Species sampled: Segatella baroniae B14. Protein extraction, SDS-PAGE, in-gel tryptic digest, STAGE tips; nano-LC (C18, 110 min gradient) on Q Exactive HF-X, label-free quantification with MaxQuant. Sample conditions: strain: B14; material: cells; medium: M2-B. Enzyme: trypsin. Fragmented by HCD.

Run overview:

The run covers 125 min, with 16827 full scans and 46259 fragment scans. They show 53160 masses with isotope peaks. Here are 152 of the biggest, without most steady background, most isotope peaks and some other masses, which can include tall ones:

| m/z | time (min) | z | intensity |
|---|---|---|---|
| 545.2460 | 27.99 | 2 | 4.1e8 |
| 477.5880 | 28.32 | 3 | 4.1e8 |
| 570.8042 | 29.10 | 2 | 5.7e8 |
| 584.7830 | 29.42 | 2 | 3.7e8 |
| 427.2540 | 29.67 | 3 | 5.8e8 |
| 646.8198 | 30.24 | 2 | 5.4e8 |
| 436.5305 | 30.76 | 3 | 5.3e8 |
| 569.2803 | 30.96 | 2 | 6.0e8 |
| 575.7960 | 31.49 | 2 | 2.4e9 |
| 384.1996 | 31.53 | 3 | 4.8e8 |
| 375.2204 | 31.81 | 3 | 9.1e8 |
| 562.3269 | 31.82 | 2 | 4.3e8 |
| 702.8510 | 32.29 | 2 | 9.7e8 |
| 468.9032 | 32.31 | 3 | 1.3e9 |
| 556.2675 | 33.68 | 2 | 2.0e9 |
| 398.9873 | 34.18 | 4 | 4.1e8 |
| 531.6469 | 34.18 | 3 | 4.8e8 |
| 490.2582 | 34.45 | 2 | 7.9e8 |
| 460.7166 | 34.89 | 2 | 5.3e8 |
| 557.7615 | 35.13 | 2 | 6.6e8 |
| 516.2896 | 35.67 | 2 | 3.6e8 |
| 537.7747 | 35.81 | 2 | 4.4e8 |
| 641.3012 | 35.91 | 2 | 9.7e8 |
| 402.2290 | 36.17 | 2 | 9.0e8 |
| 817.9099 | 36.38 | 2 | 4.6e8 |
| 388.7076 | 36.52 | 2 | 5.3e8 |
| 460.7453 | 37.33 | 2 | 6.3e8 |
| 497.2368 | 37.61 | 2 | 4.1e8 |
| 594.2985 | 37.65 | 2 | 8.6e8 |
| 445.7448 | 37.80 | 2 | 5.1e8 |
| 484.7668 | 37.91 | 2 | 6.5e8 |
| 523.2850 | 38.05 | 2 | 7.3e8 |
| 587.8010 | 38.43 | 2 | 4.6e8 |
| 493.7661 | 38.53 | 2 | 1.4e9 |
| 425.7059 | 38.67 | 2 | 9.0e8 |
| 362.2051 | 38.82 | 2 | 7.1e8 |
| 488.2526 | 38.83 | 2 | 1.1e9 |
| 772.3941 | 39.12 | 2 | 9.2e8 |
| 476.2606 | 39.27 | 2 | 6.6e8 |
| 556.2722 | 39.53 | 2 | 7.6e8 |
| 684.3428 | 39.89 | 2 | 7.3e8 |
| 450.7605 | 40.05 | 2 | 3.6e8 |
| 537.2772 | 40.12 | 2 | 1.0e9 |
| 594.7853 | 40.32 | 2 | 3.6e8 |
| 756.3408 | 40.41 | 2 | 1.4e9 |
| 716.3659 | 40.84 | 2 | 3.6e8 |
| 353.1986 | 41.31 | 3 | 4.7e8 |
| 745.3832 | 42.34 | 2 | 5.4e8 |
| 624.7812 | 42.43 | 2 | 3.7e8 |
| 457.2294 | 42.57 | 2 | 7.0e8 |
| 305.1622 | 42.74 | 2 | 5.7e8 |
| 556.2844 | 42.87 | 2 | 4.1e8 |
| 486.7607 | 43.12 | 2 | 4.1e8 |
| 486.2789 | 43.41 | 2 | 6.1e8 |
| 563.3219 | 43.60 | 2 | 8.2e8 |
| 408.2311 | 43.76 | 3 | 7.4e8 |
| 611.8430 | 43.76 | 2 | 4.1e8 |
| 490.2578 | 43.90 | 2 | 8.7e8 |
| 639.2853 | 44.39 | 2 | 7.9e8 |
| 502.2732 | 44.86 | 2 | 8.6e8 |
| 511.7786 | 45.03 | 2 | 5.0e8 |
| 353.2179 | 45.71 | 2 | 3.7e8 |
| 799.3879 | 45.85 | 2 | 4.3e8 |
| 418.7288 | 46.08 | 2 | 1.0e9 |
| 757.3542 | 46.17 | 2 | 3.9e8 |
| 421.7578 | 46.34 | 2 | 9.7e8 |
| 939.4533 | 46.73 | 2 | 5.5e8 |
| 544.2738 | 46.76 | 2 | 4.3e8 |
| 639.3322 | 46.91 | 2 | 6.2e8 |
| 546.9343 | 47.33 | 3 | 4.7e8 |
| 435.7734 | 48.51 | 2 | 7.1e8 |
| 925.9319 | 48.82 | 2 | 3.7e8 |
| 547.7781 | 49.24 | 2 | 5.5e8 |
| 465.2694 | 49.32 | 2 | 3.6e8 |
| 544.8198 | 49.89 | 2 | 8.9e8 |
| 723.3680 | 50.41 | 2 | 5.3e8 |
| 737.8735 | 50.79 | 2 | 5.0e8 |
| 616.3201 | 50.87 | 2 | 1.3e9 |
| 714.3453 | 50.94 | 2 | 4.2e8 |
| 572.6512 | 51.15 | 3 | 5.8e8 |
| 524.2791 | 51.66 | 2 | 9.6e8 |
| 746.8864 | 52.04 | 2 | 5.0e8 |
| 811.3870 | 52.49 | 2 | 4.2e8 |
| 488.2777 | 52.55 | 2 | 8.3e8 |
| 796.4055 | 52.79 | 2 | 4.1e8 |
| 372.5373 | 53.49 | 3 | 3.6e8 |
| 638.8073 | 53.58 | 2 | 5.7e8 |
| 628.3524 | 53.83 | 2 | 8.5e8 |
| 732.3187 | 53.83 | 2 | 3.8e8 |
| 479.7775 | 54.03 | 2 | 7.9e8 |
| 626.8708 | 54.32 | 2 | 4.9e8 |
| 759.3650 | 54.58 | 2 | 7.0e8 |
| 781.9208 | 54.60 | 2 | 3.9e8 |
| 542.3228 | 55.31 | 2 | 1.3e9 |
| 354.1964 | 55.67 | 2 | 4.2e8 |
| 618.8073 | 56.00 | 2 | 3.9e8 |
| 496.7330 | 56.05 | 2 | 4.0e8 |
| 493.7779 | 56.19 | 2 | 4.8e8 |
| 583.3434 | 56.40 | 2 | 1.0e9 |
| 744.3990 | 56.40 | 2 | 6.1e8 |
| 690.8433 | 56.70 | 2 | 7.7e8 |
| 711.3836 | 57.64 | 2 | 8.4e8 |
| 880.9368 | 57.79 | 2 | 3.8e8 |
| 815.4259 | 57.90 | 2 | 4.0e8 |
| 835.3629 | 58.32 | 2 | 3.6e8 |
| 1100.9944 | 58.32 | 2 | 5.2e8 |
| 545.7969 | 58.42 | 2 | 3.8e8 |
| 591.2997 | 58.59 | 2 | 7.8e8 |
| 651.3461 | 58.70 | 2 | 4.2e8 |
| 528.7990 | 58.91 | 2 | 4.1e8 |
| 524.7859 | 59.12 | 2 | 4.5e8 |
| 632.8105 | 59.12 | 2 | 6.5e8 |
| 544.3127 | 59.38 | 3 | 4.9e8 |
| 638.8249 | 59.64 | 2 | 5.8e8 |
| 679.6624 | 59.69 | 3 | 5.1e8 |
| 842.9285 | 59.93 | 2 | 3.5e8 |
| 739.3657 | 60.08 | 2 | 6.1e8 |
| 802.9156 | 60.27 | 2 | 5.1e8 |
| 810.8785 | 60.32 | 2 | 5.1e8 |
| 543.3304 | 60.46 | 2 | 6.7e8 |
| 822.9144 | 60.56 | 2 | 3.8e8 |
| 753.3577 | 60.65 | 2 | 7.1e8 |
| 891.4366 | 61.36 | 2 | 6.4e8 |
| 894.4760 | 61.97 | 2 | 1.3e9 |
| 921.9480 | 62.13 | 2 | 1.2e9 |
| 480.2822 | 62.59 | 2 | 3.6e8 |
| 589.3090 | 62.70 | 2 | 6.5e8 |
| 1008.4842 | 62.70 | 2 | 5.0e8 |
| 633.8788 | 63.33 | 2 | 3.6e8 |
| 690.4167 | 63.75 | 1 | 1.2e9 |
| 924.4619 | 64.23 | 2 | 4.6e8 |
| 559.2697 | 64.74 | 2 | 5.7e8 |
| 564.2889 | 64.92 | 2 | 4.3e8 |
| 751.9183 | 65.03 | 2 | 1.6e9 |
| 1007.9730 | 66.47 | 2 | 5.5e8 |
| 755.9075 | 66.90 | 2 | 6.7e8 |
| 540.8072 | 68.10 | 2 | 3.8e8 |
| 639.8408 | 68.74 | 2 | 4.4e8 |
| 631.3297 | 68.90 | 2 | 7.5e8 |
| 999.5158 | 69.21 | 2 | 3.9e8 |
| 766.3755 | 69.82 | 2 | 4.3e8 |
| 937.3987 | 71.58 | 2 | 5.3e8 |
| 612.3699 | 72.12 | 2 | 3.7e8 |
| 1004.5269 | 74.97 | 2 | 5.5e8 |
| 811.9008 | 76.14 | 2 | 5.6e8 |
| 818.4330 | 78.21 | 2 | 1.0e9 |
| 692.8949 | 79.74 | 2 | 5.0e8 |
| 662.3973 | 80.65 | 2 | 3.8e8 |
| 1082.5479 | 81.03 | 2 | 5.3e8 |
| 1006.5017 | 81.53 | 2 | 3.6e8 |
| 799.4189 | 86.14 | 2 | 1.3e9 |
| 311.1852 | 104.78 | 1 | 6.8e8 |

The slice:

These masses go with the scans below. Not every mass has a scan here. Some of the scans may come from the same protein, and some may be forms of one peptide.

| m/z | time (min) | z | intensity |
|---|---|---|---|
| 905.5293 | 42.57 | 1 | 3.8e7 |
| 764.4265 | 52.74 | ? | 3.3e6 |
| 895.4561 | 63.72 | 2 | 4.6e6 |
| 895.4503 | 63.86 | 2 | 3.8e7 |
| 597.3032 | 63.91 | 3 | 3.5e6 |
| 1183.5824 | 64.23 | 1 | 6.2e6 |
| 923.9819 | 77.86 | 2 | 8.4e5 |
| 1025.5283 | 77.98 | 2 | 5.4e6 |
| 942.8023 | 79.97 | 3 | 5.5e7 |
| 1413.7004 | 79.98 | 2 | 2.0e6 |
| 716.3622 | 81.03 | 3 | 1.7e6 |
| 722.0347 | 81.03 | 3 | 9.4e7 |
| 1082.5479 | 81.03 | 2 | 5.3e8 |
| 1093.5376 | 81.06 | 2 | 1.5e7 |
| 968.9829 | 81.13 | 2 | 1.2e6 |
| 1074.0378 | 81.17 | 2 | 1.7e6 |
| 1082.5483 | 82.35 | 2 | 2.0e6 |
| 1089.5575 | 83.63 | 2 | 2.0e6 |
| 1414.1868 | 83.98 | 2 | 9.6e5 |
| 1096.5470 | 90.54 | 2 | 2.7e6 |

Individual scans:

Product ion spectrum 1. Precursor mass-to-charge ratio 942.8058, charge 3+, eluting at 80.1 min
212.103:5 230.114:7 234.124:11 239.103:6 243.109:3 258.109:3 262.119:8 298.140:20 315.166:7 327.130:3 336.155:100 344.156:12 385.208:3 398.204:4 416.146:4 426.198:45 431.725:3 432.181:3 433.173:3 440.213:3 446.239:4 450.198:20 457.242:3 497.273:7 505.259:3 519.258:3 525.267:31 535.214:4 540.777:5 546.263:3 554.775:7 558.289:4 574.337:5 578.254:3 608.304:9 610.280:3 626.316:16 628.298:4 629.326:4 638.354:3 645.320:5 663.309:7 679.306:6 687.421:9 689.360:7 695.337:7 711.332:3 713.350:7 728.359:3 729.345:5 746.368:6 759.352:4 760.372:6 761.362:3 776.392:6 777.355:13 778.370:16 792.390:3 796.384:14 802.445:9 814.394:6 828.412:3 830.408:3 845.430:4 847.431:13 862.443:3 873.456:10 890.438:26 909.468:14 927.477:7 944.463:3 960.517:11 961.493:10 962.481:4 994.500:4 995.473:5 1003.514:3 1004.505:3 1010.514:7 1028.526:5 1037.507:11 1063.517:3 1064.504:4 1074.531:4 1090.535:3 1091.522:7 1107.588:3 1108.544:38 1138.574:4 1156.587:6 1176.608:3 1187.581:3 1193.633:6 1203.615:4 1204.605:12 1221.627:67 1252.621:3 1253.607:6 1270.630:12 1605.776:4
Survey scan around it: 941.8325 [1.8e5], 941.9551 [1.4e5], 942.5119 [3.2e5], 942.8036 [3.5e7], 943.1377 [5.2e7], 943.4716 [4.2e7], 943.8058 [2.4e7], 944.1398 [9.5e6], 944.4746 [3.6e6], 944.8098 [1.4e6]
Labelled peaks: 212.103 [internal NP] | 230.114 [internal TQ] | 234.124 [a2] | 239.103 [y2] | 243.109 [internal QN] | 258.109 [internal EQ] | 262.119 [b2] | 298.140 [internal PAE] | 315.166 [internal ADK] | 336.155 [y3] | 344.156 [internal TQN] | 426.198 [internal PAEQ] | 433.173 [y4-NH3] | 446.239 [internal NIFA] | 450.198 [y4] | 457.242 [internal ITQN] | 519.258 [b9++] | 525.267 [internal PAEQV] | 535.214 [b5] | 546.263 [b10-NH3++] | 554.775 [b10++] | 578.254 [y5] | 626.316 [internal PAEQVT] | 663.309 [b6] | 679.306 [y6] | 777.355 [b7] | 792.390 [y7] | 862.443 [a8] | 873.456 [b16++] | 890.438 [b8] | 1037.507 [b9] | 1063.517 [y10-H2O] | 1090.535 [b10-H2O] | 1091.522 [b10-NH3] | 1108.544 [b10] | 1193.633 [a11] | 1203.615 [b11-H2O] | 1204.605 [b11-NH3] | 1221.627 [b11] | 1605.776 [y15]
Top hit: NFSADKNIFAIPAEQVTSTITQNPGY
Chance of being right: 99%

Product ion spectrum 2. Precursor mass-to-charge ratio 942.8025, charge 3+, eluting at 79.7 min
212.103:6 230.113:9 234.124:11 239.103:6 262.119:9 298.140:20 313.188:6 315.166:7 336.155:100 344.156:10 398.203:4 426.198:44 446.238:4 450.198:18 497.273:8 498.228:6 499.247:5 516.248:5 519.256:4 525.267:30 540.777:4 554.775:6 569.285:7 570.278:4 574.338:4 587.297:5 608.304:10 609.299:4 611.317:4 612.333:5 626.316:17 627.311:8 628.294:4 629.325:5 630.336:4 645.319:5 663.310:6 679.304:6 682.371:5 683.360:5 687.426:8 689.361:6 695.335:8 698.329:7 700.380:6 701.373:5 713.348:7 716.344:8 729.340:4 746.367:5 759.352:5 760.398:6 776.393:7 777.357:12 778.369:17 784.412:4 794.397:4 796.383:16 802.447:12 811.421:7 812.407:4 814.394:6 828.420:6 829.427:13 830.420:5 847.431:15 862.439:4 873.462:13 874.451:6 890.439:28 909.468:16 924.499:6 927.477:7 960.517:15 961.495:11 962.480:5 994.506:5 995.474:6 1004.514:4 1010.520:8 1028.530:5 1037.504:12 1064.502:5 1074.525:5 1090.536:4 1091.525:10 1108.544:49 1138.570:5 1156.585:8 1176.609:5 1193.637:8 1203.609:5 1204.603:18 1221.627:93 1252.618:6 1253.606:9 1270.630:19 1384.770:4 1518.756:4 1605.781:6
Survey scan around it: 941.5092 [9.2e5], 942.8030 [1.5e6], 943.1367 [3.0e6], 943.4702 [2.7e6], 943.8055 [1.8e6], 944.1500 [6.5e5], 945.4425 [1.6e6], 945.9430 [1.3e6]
Same precursor as scan 1 and at about the same time. The peaks in common include that scan's b10, b10++, b11, y2, y3, y4, y6 and y15.
Labelled peaks: 212.103 [internal NP] | 230.113 [internal TQ] | 234.124 [a2] | 239.103 [y2] | 262.119 [b2] | 298.140 [internal PAE] | 315.166 [internal ADK] | 336.155 [y3] | 344.156 [internal TQN] | 426.198 [internal PAEQ] | 446.238 [internal NIFA] | 450.198 [y4] | 519.256 [b9++] | 525.267 [internal PAEQV] | 554.775 [b10++] | 611.317 [b11++] | 626.316 [internal PAEQVT] | 663.310 [b6] | 679.304 [y6] | 777.357 [b7] | 862.439 [a8] | 890.439 [b8] | 1037.504 [b9] | 1090.536 [b10-H2O] | 1091.525 [b10-NH3] | 1108.544 [b10] | 1193.637 [a11] | 1203.609 [b11-H2O] | 1204.603 [b11-NH3] | 1221.627 [b11] | 1518.756 [b14] | 1605.781 [y15]
Top hit: NFSADKNIFAIPAEQVTSTITQNPGY
Chance of being right: 99%

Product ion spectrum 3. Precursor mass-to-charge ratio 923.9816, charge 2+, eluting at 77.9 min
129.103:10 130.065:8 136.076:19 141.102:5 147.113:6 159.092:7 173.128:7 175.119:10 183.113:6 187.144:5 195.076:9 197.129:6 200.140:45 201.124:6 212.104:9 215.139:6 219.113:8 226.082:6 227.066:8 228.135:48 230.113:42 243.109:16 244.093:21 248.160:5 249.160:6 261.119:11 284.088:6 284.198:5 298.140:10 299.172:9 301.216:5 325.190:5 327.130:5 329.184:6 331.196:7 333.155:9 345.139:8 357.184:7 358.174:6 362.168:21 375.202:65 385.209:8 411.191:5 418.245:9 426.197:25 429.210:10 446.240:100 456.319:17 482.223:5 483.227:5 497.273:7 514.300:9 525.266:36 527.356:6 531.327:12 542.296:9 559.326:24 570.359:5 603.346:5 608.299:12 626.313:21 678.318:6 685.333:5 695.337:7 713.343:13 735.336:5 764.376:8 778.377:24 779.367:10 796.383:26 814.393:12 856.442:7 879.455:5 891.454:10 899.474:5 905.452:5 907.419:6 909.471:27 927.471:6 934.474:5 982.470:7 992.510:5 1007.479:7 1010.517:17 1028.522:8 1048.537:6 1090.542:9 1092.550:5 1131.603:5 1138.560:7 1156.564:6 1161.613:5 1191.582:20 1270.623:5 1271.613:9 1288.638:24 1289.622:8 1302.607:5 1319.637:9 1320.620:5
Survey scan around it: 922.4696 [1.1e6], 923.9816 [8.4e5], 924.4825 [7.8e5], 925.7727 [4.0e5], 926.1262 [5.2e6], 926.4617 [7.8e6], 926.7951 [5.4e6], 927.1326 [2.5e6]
Labelled peaks: 200.140 [a2] | 228.135 [b2] | 243.109 [y2-H2O] | 244.093 [y2-NH3] | 261.119 [y2] | 298.140 [internal PAE] | 329.184 [internal QVT] | 345.139 [y3-NH3] | 358.174 [b3-NH3] | 362.168 [y3] | 375.202 [b3] | 418.245 [a4] | 426.197 [internal PAEQ] | 429.210 [b4-NH3] | 446.240 [b4] | 525.266 [internal PAEQV] | 531.327 [a5] | 542.296 [b5-NH3] | 559.326 [b5] | 626.313 [internal PAEQVT] | 764.376 [y7] | 1191.582 [y11] | 1270.623 [y12-H2O] | 1271.613 [y12-NH3] | 1288.638 [y12]
Top hit: NIFAIPAEQVTSTITQN
Chance of being right: 99%

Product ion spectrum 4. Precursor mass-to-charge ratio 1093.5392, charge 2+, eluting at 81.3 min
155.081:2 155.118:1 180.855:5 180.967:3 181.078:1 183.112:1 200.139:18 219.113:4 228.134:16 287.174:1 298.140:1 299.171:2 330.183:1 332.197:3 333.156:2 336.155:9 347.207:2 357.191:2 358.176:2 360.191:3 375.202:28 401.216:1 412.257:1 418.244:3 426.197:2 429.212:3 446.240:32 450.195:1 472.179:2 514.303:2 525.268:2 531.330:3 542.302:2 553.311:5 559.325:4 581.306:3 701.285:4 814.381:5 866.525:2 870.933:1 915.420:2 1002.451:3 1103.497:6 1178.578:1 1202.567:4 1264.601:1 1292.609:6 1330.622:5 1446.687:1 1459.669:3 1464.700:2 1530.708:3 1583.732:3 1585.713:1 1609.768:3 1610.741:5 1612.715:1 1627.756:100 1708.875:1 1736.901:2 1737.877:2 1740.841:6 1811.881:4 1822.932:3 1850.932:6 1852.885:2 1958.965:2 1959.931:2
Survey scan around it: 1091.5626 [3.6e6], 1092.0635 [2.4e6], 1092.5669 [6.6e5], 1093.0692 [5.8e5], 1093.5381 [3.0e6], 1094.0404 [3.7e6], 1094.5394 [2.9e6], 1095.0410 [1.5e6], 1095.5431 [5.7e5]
Labelled peaks: -
Top hit: unknown

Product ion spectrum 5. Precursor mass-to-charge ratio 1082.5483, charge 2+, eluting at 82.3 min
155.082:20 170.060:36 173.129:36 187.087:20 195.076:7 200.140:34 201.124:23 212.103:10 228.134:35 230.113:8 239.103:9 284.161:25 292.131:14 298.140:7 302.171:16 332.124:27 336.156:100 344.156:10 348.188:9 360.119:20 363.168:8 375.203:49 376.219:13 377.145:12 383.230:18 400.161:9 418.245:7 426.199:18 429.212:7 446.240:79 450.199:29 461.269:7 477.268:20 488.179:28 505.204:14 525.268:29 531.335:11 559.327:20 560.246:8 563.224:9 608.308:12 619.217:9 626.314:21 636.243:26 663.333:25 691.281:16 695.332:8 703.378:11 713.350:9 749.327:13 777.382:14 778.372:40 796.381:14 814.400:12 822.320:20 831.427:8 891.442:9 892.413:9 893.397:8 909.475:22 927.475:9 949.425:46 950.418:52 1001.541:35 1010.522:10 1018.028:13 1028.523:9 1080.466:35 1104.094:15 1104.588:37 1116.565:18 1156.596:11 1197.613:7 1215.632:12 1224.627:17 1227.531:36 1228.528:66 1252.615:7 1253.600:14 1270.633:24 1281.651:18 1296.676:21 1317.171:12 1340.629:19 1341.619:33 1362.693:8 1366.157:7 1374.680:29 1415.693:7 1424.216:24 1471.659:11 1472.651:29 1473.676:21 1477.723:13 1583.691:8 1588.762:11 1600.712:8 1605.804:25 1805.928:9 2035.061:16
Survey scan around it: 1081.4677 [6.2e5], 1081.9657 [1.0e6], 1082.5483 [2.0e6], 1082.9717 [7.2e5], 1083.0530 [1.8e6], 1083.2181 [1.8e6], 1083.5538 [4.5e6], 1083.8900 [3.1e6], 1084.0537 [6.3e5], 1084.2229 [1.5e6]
Compared with scan 3, the neutral mass is about 317.13 Da heavier. Shared peaks include scan 3's b2, b3, b4 and b5.
Labelled peaks: 200.140 [a2] | 228.134 [b2] | 239.103 [y2] | 298.140 [internal PAE] | 336.156 [y3] | 344.156 [internal TQN] | 375.203 [b3] | 418.245 [a4] | 426.199 [internal PAEQ] | 429.212 [b4-NH3] | 446.240 [b4] | 450.199 [y4] | 525.268 [internal PAEQV] | 559.327 [b5] | 626.314 [internal PAEQVT] | 1588.762 [y15-NH3]
Top hit: NIFAIPAEQVTSTITQNPGY
Chance of being right: 90%
Another precursor seems to contribute: TVTVVDANGNEIGTASIKDFVDGLQNQINSK, 3+, precursor 1083.22. Ions: 201.124 [b2] | 302.171 [b3] | 348.188 [y3] | 461.269 [y4] | 703.378 [y6] | 1001.541 [y9] | 1116.565 [y10] | 1215.632 [y11] | 1270.633 [b13] | 1477.723 [y13] | 2035.061 [y19]

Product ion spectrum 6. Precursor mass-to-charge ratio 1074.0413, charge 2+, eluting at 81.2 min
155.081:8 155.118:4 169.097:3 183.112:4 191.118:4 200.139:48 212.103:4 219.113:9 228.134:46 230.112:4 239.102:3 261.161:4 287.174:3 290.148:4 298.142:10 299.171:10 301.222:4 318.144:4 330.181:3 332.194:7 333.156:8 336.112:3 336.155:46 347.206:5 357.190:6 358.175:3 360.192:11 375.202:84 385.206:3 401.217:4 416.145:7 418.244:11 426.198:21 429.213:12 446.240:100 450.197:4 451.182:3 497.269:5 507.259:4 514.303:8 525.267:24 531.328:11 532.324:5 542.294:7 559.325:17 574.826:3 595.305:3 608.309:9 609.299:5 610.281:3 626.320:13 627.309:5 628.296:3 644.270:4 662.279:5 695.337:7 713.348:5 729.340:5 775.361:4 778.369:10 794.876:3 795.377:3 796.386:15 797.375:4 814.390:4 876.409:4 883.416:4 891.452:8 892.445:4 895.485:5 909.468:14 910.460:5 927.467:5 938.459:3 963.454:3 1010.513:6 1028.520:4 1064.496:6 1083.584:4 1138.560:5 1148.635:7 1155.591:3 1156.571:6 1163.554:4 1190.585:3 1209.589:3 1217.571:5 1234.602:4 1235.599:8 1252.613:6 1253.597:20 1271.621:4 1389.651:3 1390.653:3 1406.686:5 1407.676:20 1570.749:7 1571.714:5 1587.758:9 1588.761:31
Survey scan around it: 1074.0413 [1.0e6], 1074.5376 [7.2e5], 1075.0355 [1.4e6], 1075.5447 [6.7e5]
Relative to scan 5, the neutral mass is about 17.01 Da lighter. Shared peaks include that scan's b2, b3, b4, b5, y2 and y3.
Labelled peaks: 155.081 [internal PG] | 169.097 [internal PA] | 191.118 [internal FA-CO] | 200.139 [a2] | 212.103 [internal TQ-H2O] | 219.113 [internal FA] | 228.134 [b2] | 230.112 [internal TQ] | 239.102 [y2] | 261.161 [internal IF] | 298.142 [internal PAE] | 318.144 [y3-H2O] | 332.194 [internal IFA] | 336.155 [y3] | 347.206 [a3] | 357.190 [b3-H2O] | 358.175 [b3-NH3] | 375.202 [b3] | 416.145 [y4-NH3] | 418.244 [a4] | 426.198 [internal PAEQ] | 429.213 [b4-NH3] | 446.240 [b4] | 525.267 [internal PAEQV] | 531.328 [a5] | 542.294 [b5-NH3] | 559.325 [b5] | 644.270 [y6-H2O] | 662.279 [y6] | 775.361 [y7] | 876.409 [y8] | 1064.496 [y10] | 1083.584 [b10] | 1163.554 [y11] | 1570.749 [y15-H2O] | 1571.714 [y15-NH3] | 1588.761 [y15]
Top hit: NIFAIPAEQVTSTITQN[Ammonia-loss]PGY
Chance of being right: 50%
Lower-ranked matches: NIFAIPAEQVTSTITQ[Ammonia-loss]NPGY [25%]

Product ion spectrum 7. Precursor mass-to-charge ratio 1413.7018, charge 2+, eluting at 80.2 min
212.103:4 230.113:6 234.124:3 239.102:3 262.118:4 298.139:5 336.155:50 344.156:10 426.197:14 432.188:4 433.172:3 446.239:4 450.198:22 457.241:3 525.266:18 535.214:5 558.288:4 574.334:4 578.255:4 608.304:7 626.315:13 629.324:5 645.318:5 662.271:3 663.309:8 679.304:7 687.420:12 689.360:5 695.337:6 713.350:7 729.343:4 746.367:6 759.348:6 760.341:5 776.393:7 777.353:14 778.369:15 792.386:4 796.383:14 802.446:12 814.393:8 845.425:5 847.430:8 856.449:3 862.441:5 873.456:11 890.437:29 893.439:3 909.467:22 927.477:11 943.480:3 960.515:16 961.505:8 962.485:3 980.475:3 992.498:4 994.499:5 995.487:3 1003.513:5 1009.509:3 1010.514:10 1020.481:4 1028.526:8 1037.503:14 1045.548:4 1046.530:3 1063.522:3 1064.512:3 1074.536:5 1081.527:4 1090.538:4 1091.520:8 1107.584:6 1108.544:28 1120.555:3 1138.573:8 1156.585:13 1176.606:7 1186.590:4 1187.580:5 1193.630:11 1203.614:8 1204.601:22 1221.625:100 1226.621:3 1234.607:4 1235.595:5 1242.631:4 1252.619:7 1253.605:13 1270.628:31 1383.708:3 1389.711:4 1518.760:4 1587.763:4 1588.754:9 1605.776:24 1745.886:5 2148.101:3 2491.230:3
The same neutral mass as scan 2, in a different charge state and at about the same time. Shared peaks include that scan's b10, b11, b14, y2, y3, y4, y6 and y15.
Labelled peaks: 212.103 [internal NP] | 230.113 [internal TQ] | 234.124 [a2] | 239.102 [y2] | 262.118 [b2] | 298.139 [internal PAE] | 336.155 [y3] | 344.156 [internal TQN] | 426.197 [internal PAEQ] | 432.188 [y4-H2O] | 433.172 [y4-NH3] | 446.239 [internal NIFA] | 450.198 [y4] | 457.241 [internal ITQN] | 525.266 [internal PAEQV] | 535.214 [b5] | 578.255 [y5] | 626.315 [internal PAEQVT] | 662.271 [y6-NH3] | 663.309 [b6] | 679.304 [y6] | 759.348 [b7-H2O] | 777.353 [b7] | 792.386 [y7] | 862.441 [a8] | 890.437 [b8] | 893.439 [y8] | 980.475 [y9] | 1009.509 [a9] | 1020.481 [b9-NH3] | 1037.503 [b9] | 1090.538 [b10-H2O] | 1091.520 [b10-NH3] | 1108.544 [b10] | 1193.630 [a11] | 1203.614 [b11-H2O] | 1204.601 [b11-NH3] | 1221.625 [b11] | 1389.711 [b13] | 1518.760 [b14] | 1587.763 [y15-H2O] | 1588.754 [y15-NH3] | 1605.776 [y15] | 1745.886 [b16] | 2148.101 [b20] | 2491.230 [b23]
Top hit: NFSADKNIFAIPAEQVTSTITQNPGY
Chance of being right: 99%

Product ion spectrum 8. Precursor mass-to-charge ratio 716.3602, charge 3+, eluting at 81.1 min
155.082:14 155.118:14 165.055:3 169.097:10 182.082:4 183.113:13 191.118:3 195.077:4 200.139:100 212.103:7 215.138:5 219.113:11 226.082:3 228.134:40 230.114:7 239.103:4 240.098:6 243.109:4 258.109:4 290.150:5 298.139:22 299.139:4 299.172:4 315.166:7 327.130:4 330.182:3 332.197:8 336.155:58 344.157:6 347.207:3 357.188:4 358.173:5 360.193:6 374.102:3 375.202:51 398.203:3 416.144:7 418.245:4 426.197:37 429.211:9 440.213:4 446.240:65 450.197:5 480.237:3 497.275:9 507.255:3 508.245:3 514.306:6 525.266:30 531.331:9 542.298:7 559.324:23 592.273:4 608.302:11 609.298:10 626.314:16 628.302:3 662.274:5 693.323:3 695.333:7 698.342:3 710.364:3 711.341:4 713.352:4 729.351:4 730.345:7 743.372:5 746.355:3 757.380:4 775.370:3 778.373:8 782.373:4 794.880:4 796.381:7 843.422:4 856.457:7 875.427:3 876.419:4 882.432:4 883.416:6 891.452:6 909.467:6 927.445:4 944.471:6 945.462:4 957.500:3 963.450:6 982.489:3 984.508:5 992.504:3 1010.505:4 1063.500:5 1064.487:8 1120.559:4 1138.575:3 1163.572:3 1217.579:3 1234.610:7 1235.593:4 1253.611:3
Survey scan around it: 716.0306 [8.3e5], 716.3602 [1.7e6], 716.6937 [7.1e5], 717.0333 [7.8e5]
Labelled peaks: 155.082 [internal PG] | 169.097 [internal PA] | 182.082 [y1] | 191.118 [internal FA-CO] | 200.139 [a2] | 212.103 [internal NP] | 215.138 [internal TI] | 219.113 [internal FA] | 226.082 [internal Q[Ammonia-loss]N] | 228.134 [b2] | 230.114 [internal EQ-CO] | 239.103 [y2] | 240.098 [internal EQ-H2O] | 258.109 [internal EQ] | 298.139 [internal PAE] | 327.130 [internal TQ[Ammonia-loss]N] | 332.197 [internal IFA] | 336.155 [y3] | 347.207 [a3] | 357.188 [b3-H2O] | 358.173 [b3-NH3] | 375.202 [b3] | 418.245 [a4] | 426.197 [internal PAEQ] | 429.211 [b4-NH3] | 440.213 [internal ITQ[Ammonia-loss]N] | 446.240 [b4] | 450.197 [y4] | 525.266 [internal PAEQV] | 531.331 [a5] | 542.298 [b5-NH3] | 559.324 [b5] | 626.314 [internal PAEQVT] | 662.274 [y6] | 710.364 [parent-H2O+++] | 775.370 [y7] | 856.457 [b8] | 876.419 [y8] | 963.450 [y9] | 984.508 [b9] | 1064.487 [y10] | 1163.572 [y11]
Top hit: NIFAIPAEQVTSTITQ[Ammonia-loss]NPGY
Chance of being right: 40%
Lower-ranked matches: NIFAIPAEQVTSTITQN[Ammonia-loss]PGY [35%]

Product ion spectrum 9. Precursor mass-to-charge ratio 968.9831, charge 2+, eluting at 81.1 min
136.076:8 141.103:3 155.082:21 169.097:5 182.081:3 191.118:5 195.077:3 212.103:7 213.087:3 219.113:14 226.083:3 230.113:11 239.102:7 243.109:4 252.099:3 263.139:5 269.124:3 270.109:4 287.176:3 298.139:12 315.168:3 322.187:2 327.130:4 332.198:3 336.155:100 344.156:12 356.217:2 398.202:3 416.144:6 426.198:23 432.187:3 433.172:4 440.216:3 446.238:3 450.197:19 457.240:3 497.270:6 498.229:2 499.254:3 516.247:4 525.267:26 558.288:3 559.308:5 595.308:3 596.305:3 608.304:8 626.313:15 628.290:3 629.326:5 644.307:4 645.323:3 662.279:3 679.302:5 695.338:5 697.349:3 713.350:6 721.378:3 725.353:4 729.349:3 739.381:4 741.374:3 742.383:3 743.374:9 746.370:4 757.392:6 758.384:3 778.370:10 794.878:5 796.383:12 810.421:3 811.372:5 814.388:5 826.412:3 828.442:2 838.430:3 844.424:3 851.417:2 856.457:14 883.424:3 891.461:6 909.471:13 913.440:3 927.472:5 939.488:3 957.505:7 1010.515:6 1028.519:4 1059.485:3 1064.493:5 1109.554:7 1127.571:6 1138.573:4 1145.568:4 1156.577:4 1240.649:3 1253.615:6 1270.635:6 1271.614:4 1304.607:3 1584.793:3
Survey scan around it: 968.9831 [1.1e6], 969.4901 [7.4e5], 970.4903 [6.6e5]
Against scan 5, the neutral mass is about 227.13 Da lighter. The peaks in common include scan 5's y2, y3 and y4. Shifted by that mass: scan 5's b4 to 219.113 (b2 here), b5 to 332.198 (b3 here).
Labelled peaks: 136.076 [Y immonium] | 182.081 [y1] | 191.118 [a2] | 219.113 [b2] | 239.102 [y2] | 269.124 [internal NPG] | 298.139 [internal PAE] | 332.198 [b3] | 336.155 [y3] | 344.156 [internal TQN] | 426.198 [internal PAEQ] | 432.187 [y4-H2O] | 433.172 [y4-NH3] | 450.197 [y4] | 457.240 [internal ITQN] | 525.267 [internal PAEQV] | 626.313 [internal PAEQVT] | 629.326 [b6] | 662.279 [y6-NH3] | 679.302 [y6] | 739.381 [b7-H2O] | 757.392 [b7] | 856.457 [b8] | 939.488 [b9-H2O] | 957.505 [b9] | 1064.493 [y10-NH3] | 1127.571 [b11-H2O] | 1145.568 [b11] | 1240.649 [b12-H2O] | 1584.793 [b15-NH3]
Top hit: FAIPAEQVTSTITQNPGY
Chance of being right: 99%

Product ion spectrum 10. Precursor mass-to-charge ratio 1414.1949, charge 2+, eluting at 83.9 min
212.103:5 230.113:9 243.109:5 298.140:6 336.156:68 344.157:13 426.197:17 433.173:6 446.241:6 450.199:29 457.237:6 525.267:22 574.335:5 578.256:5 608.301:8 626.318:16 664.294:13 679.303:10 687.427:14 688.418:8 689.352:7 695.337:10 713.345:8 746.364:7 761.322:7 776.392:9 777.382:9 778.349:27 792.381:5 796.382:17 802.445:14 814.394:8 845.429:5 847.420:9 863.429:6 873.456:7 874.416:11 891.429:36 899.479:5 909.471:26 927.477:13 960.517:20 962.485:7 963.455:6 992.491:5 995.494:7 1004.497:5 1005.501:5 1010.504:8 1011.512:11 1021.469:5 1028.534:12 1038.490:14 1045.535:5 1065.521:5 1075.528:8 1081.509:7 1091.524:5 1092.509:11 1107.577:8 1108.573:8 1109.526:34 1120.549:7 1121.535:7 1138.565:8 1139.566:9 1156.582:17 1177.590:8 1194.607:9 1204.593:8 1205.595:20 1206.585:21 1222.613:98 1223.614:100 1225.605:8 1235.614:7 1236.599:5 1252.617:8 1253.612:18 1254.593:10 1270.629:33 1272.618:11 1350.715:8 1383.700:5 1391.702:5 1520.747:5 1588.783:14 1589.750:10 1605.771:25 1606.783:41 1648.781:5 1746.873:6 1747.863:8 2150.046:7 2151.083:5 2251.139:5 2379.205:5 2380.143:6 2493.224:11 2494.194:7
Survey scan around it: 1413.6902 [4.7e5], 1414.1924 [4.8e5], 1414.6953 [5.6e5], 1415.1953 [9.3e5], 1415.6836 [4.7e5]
Against scan 1, the neutral mass is about 0.98 Da heavier. Shared peaks include that scan's y3, y4, y5, y6, y7 and y15. Shifted by that mass: that scan's b6 to 664.294, b8 to 891.429, b9 to 1038.490, b10 to 1109.526, b11 to 1222.613.
Labelled peaks: 298.140 [internal PAE] | 336.156 [y3] | 344.157 [internal TQN] | 426.197 [internal PAEQ] | 433.173 [y4-NH3] | 446.241 [internal NIFA] | 450.199 [y4] | 457.237 [internal ITQN] | 525.267 [internal PAEQV] | 578.256 [y5] | 626.318 [internal PAEQVT] | 664.294 [b6] | 679.303 [y6] | 792.381 [y7] | 863.429 [a8] | 891.429 [b8] | 1021.469 [b9-NH3] | 1038.490 [b9] | 1081.509 [y10] | 1091.524 [b10-H2O] | 1092.509 [b10-NH3] | 1109.526 [b10] | 1204.593 [b11-H2O] | 1205.595 [b11-NH3] | 1222.613 [b11] | 1223.614 [b11 iso1] | 1605.771 [y15] | 1606.783 [y15 iso1] | 1746.873 [b16] | 1747.863 [b16 iso1]
Top hit: N[Deamidated]FSADKNIFAIPAEQVTSTITQNPGY
Chance of being right: 75%

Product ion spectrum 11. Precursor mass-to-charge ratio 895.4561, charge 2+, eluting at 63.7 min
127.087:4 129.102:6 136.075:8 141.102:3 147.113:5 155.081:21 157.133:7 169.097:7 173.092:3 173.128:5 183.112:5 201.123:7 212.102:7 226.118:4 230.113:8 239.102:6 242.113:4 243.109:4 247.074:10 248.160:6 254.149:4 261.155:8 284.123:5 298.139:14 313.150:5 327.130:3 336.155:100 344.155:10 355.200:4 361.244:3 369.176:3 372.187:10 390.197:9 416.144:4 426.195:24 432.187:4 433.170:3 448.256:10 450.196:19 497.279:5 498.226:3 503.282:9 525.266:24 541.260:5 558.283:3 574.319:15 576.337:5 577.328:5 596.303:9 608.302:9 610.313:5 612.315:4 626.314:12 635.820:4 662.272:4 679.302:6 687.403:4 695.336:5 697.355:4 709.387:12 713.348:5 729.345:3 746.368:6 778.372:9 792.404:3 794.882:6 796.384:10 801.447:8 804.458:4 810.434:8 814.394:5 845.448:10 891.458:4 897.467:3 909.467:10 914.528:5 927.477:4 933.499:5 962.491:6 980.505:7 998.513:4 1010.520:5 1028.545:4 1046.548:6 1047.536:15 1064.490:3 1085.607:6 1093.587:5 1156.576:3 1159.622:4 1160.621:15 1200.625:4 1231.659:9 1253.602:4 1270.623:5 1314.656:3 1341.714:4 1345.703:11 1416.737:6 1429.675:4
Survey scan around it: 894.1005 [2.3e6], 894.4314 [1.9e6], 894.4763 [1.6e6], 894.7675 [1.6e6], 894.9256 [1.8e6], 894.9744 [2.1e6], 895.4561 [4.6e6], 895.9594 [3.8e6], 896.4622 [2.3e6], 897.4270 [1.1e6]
Compared with scan 9, this peptide measures about 147.05 Da lighter. Recurring here: that scan's y2, y3, y4 and y6. Shifted by that mass: scan 9's b8 to 709.387 (b7 here), b9 to 810.434 (b8 here), b11 to 998.513 (b10 here).
Labelled peaks: 136.075 [Y immonium] | 157.133 [a2] | 239.102 [y2] | 298.139 [internal PAE] | 336.155 [y3] | 344.155 [internal TQN] | 426.195 [internal PAEQ] | 432.187 [y4-H2O] | 433.170 [y4-NH3] | 450.196 [y4] | 525.266 [internal PAEQV] | 610.313 [b6] | 626.314 [internal PAEQVT] | 662.272 [y6-NH3] | 679.302 [y6] | 709.387 [b7] | 810.434 [b8] | 897.467 [b9] | 980.505 [b10-H2O] | 998.513 [b10] | 1064.490 [y10-NH3] | 1093.587 [b11-H2O]
Top hit: AIPAEQVTSTITQNPGY
Chance of being right: 99%

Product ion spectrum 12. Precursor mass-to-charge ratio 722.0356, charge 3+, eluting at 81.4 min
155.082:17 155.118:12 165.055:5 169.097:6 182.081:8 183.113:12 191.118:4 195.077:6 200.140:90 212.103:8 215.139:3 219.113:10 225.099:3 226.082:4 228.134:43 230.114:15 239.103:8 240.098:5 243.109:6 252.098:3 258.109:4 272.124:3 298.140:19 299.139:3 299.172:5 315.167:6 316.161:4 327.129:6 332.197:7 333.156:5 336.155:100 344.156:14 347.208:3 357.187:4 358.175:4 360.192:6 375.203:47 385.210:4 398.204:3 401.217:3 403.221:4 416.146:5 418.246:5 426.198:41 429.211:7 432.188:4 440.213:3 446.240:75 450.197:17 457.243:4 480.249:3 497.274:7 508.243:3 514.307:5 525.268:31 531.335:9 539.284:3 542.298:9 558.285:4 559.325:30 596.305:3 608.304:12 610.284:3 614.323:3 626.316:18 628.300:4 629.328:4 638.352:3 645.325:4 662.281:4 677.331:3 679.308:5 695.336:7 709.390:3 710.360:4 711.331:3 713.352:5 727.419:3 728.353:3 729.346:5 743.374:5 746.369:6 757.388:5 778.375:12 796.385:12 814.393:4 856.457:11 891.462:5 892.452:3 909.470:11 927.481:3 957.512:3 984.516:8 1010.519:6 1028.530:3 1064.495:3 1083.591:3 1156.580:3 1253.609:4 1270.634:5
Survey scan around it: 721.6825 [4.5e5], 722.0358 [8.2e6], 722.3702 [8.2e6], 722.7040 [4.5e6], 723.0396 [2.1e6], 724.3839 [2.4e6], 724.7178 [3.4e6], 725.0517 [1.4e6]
The same neutral mass as scan 5, in a different charge state. Recurring here: that scan's b2, b3, b4, b5, y2, y3 and y4.
Labelled peaks: 155.082 [internal PG] | 169.097 [internal PA] | 182.081 [y1] | 191.118 [internal FA-CO] | 200.140 [a2] | 212.103 [internal NP] | 215.139 [internal TI] | 219.113 [internal FA] | 228.134 [b2] | 230.114 [internal TQ] | 239.103 [y2] | 240.098 [internal EQ-H2O] | 243.109 [internal QN] | 258.109 [internal EQ] | 298.140 [internal PAE] | 332.197 [internal IFA] | 336.155 [y3] | 344.156 [internal TQN] | 347.208 [a3] | 358.175 [b3-NH3] | 375.203 [b3] | 403.221 [internal TSTI] | 418.246 [a4] | 426.198 [internal PAEQ] | 429.211 [b4-NH3] | 432.188 [y4-H2O] | 446.240 [b4] | 450.197 [y4] | 457.243 [internal ITQN] | 525.268 [internal PAEQV] | 542.298 [b5-NH3] | 559.325 [b5] | 626.316 [internal PAEQVT] | 662.281 [y6-NH3] | 679.308 [y6] | 727.419 [b7] | 856.457 [b8] | 984.516 [b9] | 1064.495 [y10-NH3] | 1083.591 [b10]
Top hit: NIFAIPAEQVTSTITQNPGY
Chance of being right: 99%

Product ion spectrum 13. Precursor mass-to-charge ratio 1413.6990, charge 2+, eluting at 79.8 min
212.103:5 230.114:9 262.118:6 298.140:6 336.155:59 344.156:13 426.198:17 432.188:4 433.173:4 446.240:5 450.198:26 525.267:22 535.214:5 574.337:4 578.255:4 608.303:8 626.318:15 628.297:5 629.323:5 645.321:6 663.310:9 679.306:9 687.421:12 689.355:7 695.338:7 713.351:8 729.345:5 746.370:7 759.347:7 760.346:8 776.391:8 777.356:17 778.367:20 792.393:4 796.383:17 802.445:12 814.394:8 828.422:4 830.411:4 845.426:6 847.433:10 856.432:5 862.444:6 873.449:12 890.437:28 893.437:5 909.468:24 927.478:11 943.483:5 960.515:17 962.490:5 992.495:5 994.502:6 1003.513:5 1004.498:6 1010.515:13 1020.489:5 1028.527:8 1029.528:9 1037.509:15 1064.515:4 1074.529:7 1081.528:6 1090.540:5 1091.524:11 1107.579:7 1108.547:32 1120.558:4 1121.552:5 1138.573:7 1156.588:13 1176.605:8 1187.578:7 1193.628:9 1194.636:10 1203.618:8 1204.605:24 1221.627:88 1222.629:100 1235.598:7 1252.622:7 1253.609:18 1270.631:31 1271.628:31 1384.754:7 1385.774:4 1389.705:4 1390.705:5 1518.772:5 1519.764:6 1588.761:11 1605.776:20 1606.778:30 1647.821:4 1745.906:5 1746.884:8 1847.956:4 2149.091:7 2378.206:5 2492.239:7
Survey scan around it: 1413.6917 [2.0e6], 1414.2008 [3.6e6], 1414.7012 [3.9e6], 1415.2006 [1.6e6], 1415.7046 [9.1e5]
Same neutral mass as scan 2, in a different charge state and at about the same time. The peaks in common include scan 2's b9, b10, b11, b14, y3, y4, y6 and y15.
Labelled peaks: 262.118 [b2] | 298.140 [internal PAE] | 336.155 [y3] | 344.156 [internal TQN] | 426.198 [internal PAEQ] | 432.188 [y4-H2O] | 433.173 [y4-NH3] | 446.240 [internal NIFA] | 450.198 [y4] | 525.267 [internal PAEQV] | 535.214 [b5] | 578.255 [y5] | 626.318 [internal PAEQVT] | 663.310 [b6] | 679.306 [y6] | 759.347 [b7-H2O] | 777.356 [b7] | 792.393 [y7] | 862.444 [a8] | 873.449 [b16++] | 890.437 [b8] | 893.437 [y8] | 1020.489 [b9-NH3] | 1037.509 [b9] | 1081.528 [y10] | 1090.540 [b10-H2O] | 1091.524 [b10-NH3] | 1108.547 [b10] | 1193.628 [a11] | 1194.636 [a11 iso1] | 1203.618 [b11-H2O] | 1204.605 [b11-NH3] | 1221.627 [b11] | 1222.629 [b11 iso1] | 1389.705 [b13] | 1390.705 [b13 iso1] | 1518.772 [b14] | 1519.764 [b14 iso1] | 1588.761 [y15-NH3] | 1605.776 [y15] | 1606.778 [y15 iso1] | 1745.906 [b16]
Top hit: NFSADKNIFAIPAEQVTSTITQNPGY
Chance of being right: 99%

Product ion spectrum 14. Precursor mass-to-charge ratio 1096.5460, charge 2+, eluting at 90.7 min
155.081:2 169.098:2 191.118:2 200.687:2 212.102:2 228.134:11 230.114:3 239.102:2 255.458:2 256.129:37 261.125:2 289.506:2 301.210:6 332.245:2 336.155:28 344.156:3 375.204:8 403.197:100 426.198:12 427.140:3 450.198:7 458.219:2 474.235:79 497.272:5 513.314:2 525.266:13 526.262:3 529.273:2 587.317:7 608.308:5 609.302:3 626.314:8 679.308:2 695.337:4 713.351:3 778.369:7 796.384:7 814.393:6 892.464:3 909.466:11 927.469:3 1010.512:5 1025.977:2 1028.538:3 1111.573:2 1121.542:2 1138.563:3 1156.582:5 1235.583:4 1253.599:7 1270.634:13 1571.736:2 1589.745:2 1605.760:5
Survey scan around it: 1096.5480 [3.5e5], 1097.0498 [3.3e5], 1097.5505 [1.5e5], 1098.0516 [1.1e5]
Labelled peaks: 155.081 [internal PG] | 169.098 [internal PA] | 212.102 [internal NP] | 228.134 [a2] | 230.114 [internal TQ] | 239.102 [y2] | 256.129 [b2] | 336.155 [y3] | 344.156 [internal TQN] | 375.204 [a3] | 403.197 [b3] | 426.198 [internal PAEQ] | 450.198 [y4] | 474.235 [b4] | 525.266 [internal PAEQV] | 587.317 [b5] | 626.314 [internal PAEQVT] | 679.308 [y6] | 1111.573 [b10] | 1605.760 [y15]
Top hit: [Formyl]-NIFAIPAEQVTSTITQNPGY
Chance of being right: 40%

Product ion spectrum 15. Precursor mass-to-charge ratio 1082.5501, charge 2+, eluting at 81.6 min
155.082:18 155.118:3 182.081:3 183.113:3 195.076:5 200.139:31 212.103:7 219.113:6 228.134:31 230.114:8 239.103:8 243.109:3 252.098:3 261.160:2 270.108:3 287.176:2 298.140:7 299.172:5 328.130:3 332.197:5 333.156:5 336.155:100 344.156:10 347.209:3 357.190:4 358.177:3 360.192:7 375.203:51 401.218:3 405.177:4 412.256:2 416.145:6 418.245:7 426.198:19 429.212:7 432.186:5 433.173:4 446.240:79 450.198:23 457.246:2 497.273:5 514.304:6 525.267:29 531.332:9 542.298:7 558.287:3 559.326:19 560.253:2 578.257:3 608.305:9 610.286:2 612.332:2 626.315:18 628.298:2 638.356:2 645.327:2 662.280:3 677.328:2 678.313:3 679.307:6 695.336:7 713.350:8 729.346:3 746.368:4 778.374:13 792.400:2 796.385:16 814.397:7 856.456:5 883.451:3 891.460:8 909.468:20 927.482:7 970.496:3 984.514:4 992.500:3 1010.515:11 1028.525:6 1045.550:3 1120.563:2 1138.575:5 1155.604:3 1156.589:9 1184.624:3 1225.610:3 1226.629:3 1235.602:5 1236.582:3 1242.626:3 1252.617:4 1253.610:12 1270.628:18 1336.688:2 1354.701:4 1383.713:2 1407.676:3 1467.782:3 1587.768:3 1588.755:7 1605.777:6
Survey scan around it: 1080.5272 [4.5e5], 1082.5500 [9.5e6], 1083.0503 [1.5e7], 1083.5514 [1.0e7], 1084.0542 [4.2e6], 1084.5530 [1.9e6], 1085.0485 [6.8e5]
Same neutral mass as scan 12, at another charge and at about the same time. The peaks in common include scan 12's b5, b8, b9, y1, y2, y3, y4 and y6.
Labelled peaks: 155.082 [internal PG] | 182.081 [y1] | 200.139 [a2] | 212.103 [internal NP] | 219.113 [internal FA] | 228.134 [b2] | 230.114 [internal TQ] | 239.103 [y2] | 243.109 [internal QN] | 261.160 [internal IF] | 298.140 [internal PAE] | 332.197 [internal IFA] | 336.155 [y3] | 344.156 [internal TQN] | 347.209 [a3] | 357.190 [b3-H2O] | 358.177 [b3-NH3] | 375.203 [b3] | 418.245 [a4] | 426.198 [internal PAEQ] | 429.212 [b4-NH3] | 432.186 [y4-H2O] | 433.173 [y4-NH3] | 446.240 [b4] | 450.198 [y4] | 525.267 [internal PAEQV] | 531.332 [a5] | 542.298 [b5-NH3] | 559.326 [b5] | 578.257 [y5] | 626.315 [internal PAEQVT] | 662.280 [y6-NH3] | 679.307 [y6] | 856.456 [b8] | 984.514 [b9] | 1184.624 [b11] | 1354.701 [b13-H2O] | 1467.782 [b14-H2O] | 1587.768 [y15-H2O] | 1588.755 [y15-NH3] | 1605.777 [y15]
Top hit: NIFAIPAEQVTSTITQNPGY
Chance of being right: 99%

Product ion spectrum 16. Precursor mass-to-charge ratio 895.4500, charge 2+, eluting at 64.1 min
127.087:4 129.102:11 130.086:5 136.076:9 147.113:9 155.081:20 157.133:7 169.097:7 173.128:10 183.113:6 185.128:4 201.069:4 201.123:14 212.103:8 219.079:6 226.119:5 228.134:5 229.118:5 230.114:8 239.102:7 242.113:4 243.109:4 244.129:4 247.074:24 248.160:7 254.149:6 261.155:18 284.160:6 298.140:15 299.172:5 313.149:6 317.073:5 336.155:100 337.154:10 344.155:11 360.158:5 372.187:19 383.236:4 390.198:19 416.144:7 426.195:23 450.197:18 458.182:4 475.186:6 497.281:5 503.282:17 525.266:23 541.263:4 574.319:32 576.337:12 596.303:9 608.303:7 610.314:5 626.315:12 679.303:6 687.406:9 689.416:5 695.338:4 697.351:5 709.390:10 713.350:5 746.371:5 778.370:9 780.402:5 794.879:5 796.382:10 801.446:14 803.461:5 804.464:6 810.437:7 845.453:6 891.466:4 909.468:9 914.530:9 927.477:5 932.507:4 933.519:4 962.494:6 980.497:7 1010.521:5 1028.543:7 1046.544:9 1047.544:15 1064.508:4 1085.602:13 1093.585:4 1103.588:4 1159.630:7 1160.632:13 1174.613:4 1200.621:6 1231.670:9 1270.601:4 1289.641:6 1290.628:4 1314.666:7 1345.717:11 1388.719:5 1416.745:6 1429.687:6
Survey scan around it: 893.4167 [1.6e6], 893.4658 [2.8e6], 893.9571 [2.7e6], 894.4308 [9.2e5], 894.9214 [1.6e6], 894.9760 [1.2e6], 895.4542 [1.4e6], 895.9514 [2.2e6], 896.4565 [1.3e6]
Same precursor as scan 11 and at about the same time. Recurring here: scan 11's b6, b7, b8, y2, y3, y4 and y6.
Labelled peaks: 136.076 [Y immonium] | 157.133 [a2] | 185.128 [b2] | 239.102 [y2] | 298.140 [internal PAE] | 336.155 [y3] | 344.155 [internal TQN] | 426.195 [internal PAEQ] | 450.197 [y4] | 525.266 [internal PAEQV] | 610.314 [b6] | 626.315 [internal PAEQVT] | 679.303 [y6] | 709.390 [b7] | 810.437 [b8] | 980.497 [b10-H2O] | 1093.585 [b11-H2O] | 1290.628 [y12-H2O]
Top hit: AIPAEQVTSTITQNPGY
Chance of being right: 99%

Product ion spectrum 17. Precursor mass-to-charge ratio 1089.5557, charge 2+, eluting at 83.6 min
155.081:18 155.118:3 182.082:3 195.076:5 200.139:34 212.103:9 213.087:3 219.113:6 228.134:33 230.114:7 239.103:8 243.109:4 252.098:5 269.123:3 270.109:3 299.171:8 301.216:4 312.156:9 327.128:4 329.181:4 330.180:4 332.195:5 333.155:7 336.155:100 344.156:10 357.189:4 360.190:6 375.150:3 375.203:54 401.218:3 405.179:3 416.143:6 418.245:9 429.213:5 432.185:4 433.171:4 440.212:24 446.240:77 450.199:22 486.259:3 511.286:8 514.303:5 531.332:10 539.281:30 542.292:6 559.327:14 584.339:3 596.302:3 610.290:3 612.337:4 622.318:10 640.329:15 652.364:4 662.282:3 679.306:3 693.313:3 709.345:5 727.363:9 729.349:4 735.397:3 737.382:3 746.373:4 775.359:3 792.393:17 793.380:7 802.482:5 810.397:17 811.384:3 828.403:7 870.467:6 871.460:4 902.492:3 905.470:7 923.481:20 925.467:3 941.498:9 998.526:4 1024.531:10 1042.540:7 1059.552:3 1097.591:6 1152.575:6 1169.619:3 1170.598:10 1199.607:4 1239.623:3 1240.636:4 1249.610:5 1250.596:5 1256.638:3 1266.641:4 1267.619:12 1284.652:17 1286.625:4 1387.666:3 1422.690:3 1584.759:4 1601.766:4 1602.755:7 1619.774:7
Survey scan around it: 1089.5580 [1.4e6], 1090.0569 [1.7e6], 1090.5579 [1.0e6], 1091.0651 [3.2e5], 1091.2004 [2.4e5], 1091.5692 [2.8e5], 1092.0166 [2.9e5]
Compared with scan 15, this peptide measures about 14.01 Da heavier. The peaks in common include that scan's b3, b4, b5, y1, y2, y3, y4 and y6. Moved by the same mass: that scan's b8 to 870.467, b9 to 998.526, y15 to 1619.774.
Labelled peaks: 155.081 [internal PG] | 182.082 [y1] | 200.139 [a2] | 212.103 [internal NP] | 219.113 [internal FA] | 228.134 [b2] | 230.114 [internal TQ] | 239.103 [y2] | 243.109 [internal QN] | 269.123 [internal NPG] | 312.156 [internal PAE[Methyl]] | 329.181 [internal QVT] | 332.195 [internal IFA] | 336.155 [y3] | 344.156 [internal TQN] | 357.189 [b3-H2O] | 375.203 [b3] | 418.245 [a4] | 429.213 [b4-NH3] | 432.185 [y4-H2O] | 433.171 [y4-NH3] | 440.212 [internal PAE[Methyl]Q] | 446.240 [b4] | 450.199 [y4] | 531.332 [a5] | 539.281 [internal PAE[Methyl]QV] | 542.292 [b5-NH3] | 559.327 [b5] | 640.329 [internal PAE[Methyl]QVT] | 662.282 [y6-NH3] | 679.306 [y6] | 775.359 [y7-NH3] | 792.393 [y7] | 870.467 [b8] | 998.526 [b9] | 1097.591 [b10] | 1601.766 [y15-H2O] | 1602.755 [y15-NH3] | 1619.774 [y15]
Top hit: NIFAIPAE[Methyl]QVTSTITQNPGY
Chance of being right: 85%

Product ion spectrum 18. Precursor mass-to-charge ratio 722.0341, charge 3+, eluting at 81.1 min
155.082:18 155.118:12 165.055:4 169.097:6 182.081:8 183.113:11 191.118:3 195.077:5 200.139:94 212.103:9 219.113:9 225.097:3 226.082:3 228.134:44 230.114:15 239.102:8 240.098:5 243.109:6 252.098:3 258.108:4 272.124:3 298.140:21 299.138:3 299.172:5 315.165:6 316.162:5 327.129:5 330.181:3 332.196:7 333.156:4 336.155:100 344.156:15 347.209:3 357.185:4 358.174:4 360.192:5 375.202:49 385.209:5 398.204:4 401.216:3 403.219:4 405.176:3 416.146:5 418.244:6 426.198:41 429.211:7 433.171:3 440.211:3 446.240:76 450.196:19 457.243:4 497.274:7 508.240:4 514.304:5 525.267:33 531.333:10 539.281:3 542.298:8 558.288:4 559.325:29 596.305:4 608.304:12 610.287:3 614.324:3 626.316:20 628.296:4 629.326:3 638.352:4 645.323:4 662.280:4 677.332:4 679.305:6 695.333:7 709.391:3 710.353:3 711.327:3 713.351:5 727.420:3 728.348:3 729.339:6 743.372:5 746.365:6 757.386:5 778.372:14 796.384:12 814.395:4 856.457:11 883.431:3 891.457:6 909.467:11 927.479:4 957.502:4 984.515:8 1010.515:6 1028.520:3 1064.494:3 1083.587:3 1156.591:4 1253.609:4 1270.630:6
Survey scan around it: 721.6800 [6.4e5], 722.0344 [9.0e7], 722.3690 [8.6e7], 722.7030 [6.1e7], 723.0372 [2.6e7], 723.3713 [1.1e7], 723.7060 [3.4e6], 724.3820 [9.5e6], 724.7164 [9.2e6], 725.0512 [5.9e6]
The same neutral mass as scan 5, in a different charge state. The peaks in common include scan 5's b2, b3, b4, b5, y2, y3 and y4.
Labelled peaks: 155.082 [internal PG] | 169.097 [internal PA] | 182.081 [y1] | 191.118 [internal FA-CO] | 200.139 [a2] | 212.103 [internal NP] | 219.113 [internal FA] | 228.134 [b2] | 230.114 [internal TQ] | 239.102 [y2] | 240.098 [internal EQ-H2O] | 243.109 [internal QN] | 258.108 [internal EQ] | 298.140 [internal PAE] | 332.196 [internal IFA] | 336.155 [y3] | 344.156 [internal TQN] | 347.209 [a3] | 358.174 [b3-NH3] | 375.202 [b3] | 403.219 [internal TSTI] | 418.244 [a4] | 426.198 [internal PAEQ] | 429.211 [b4-NH3] | 433.171 [y4-NH3] | 446.240 [b4] | 450.196 [y4] | 457.243 [internal ITQN] | 525.267 [internal PAEQV] | 531.333 [a5] | 542.298 [b5-NH3] | 559.325 [b5] | 626.316 [internal PAEQVT] | 662.280 [y6-NH3] | 679.305 [y6] | 727.420 [b7] | 856.457 [b8] | 984.515 [b9] | 1064.494 [y10-NH3] | 1083.587 [b10]
Top hit: NIFAIPAEQVTSTITQNPGY
Chance of being right: 99%

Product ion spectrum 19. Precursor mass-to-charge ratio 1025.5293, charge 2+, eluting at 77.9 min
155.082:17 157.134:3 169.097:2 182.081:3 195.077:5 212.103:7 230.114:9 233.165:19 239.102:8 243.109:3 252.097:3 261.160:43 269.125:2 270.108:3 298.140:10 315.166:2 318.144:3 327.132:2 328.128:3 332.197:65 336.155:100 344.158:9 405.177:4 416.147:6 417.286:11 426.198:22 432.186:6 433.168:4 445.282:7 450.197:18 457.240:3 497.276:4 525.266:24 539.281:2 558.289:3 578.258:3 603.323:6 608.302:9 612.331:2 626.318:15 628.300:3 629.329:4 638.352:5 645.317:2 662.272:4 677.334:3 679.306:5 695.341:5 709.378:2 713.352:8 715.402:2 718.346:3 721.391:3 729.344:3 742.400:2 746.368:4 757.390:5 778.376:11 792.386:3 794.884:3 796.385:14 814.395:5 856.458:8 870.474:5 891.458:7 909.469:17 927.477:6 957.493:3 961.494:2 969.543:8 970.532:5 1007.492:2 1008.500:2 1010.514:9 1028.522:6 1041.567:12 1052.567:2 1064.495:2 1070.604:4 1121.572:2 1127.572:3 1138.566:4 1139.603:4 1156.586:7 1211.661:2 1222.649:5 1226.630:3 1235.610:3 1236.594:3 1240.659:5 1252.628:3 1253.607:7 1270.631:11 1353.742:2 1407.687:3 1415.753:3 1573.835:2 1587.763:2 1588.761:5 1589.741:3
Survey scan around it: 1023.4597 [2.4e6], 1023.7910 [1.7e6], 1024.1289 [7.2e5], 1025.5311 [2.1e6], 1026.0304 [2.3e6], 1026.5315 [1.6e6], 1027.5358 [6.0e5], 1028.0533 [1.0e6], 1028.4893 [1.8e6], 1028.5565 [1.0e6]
Against scan 9, the neutral mass is about 113.09 Da heavier. Shared peaks include that scan's y1, y2, y3, y4 and y6. Shifted by that mass: that scan's b2 to 332.197 (b3 here), b3 to 445.282 (b4 here), b7 to 870.474 (b8 here), b8 to 969.543 (b9 here).
Labelled peaks: 155.082 [internal PG] | 169.097 [internal PA] | 182.081 [y1] | 212.103 [internal NP] | 230.114 [internal TQ] | 233.165 [a2] | 239.102 [y2] | 243.109 [internal QN] | 261.160 [b2] | 269.125 [internal NPG] | 298.140 [internal PAE] | 318.144 [y3-H2O] | 332.197 [b3] | 336.155 [y3] | 344.158 [internal TQN] | 417.286 [a4] | 426.198 [internal PAEQ] | 432.186 [y4-H2O] | 433.168 [y4-NH3] | 445.282 [b4] | 450.197 [y4] | 457.240 [internal ITQN] | 525.266 [internal PAEQV] | 578.258 [y5] | 626.318 [internal PAEQVT] | 662.272 [y6-NH3] | 679.306 [y6] | 792.386 [y7] | 870.474 [b8] | 969.543 [b9] | 1052.567 [b10-H2O] | 1064.495 [y10-NH3] | 1139.603 [b11-H2O] | 1240.659 [b12-H2O] | 1353.742 [b13-H2O] | 1587.763 [y15-H2O] | 1588.761 [y15-NH3]
Top hit: IFAIPAEQVTSTITQNPGY
Chance of being right: 99%

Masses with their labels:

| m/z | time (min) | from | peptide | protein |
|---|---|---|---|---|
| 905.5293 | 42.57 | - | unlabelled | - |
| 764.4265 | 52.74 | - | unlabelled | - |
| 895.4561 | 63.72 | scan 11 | AIPAEQVTSTITQNPGY | Outer membrane protein (D8DXY2) |
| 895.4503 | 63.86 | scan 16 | AIPAEQVTSTITQNPGY | Outer membrane protein (D8DXY2) |
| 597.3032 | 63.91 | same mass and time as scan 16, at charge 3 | AIPAEQVTSTITQNPGY | Outer membrane protein (D8DXY2) |
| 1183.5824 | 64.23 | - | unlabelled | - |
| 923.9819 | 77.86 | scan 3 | NIFAIPAEQVTSTITQN | Outer membrane protein (D8DXY2) |
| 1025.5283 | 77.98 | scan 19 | IFAIPAEQVTSTITQNPGY | Outer membrane protein (D8DXY2) |
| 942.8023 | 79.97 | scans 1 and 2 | NFSADKNIFAIPAEQVTSTITQNPGY | Outer membrane protein (D8DXY2) |
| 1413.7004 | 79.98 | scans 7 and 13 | NFSADKNIFAIPAEQVTSTITQNPGY | Outer membrane protein (D8DXY2) |
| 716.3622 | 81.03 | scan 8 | NIFAIPAEQVTSTITQ[Ammonia-loss]NPGY (only a guess) | Outer membrane protein (D8DXY2), if the peptide is right |
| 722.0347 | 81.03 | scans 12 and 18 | NIFAIPAEQVTSTITQNPGY | Outer membrane protein (D8DXY2) |
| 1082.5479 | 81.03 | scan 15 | NIFAIPAEQVTSTITQNPGY | Outer membrane protein (D8DXY2) |
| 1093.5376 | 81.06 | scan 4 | unlabelled | - |
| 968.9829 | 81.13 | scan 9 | FAIPAEQVTSTITQNPGY | Outer membrane protein (D8DXY2) |
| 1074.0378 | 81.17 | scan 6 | NIFAIPAEQVTSTITQN[Ammonia-loss]PGY (uncertain) | Outer membrane protein (D8DXY2), if the peptide is right |
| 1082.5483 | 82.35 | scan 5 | NIFAIPAEQVTSTITQNPGY | Outer membrane protein (D8DXY2) |
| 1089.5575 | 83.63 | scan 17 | NIFAIPAE[Methyl]QVTSTITQNPGY | Outer membrane protein (D8DXY2) |
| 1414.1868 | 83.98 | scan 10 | N[Deamidated]FSADKNIFAIPAEQVTSTITQNPGY (uncertain) | Outer membrane protein (D8DXY2), if the peptide is right |
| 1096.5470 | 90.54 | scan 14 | [Formyl]-NIFAIPAEQVTSTITQNPGY (only a guess) | Outer membrane protein (D8DXY2), if the peptide is right |

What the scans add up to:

- Scans 1, 2, 3, 5, 7, 9, 11, 12, 13, 15, 16, 17, 18 and 19: 6 peptides of Outer membrane protein (PBR_0331, D8DXY2, Segatella baroniae). These scans cover residues 512-537 of its 537 residues. Scans 6, 8, 10 and 14 may belong here too.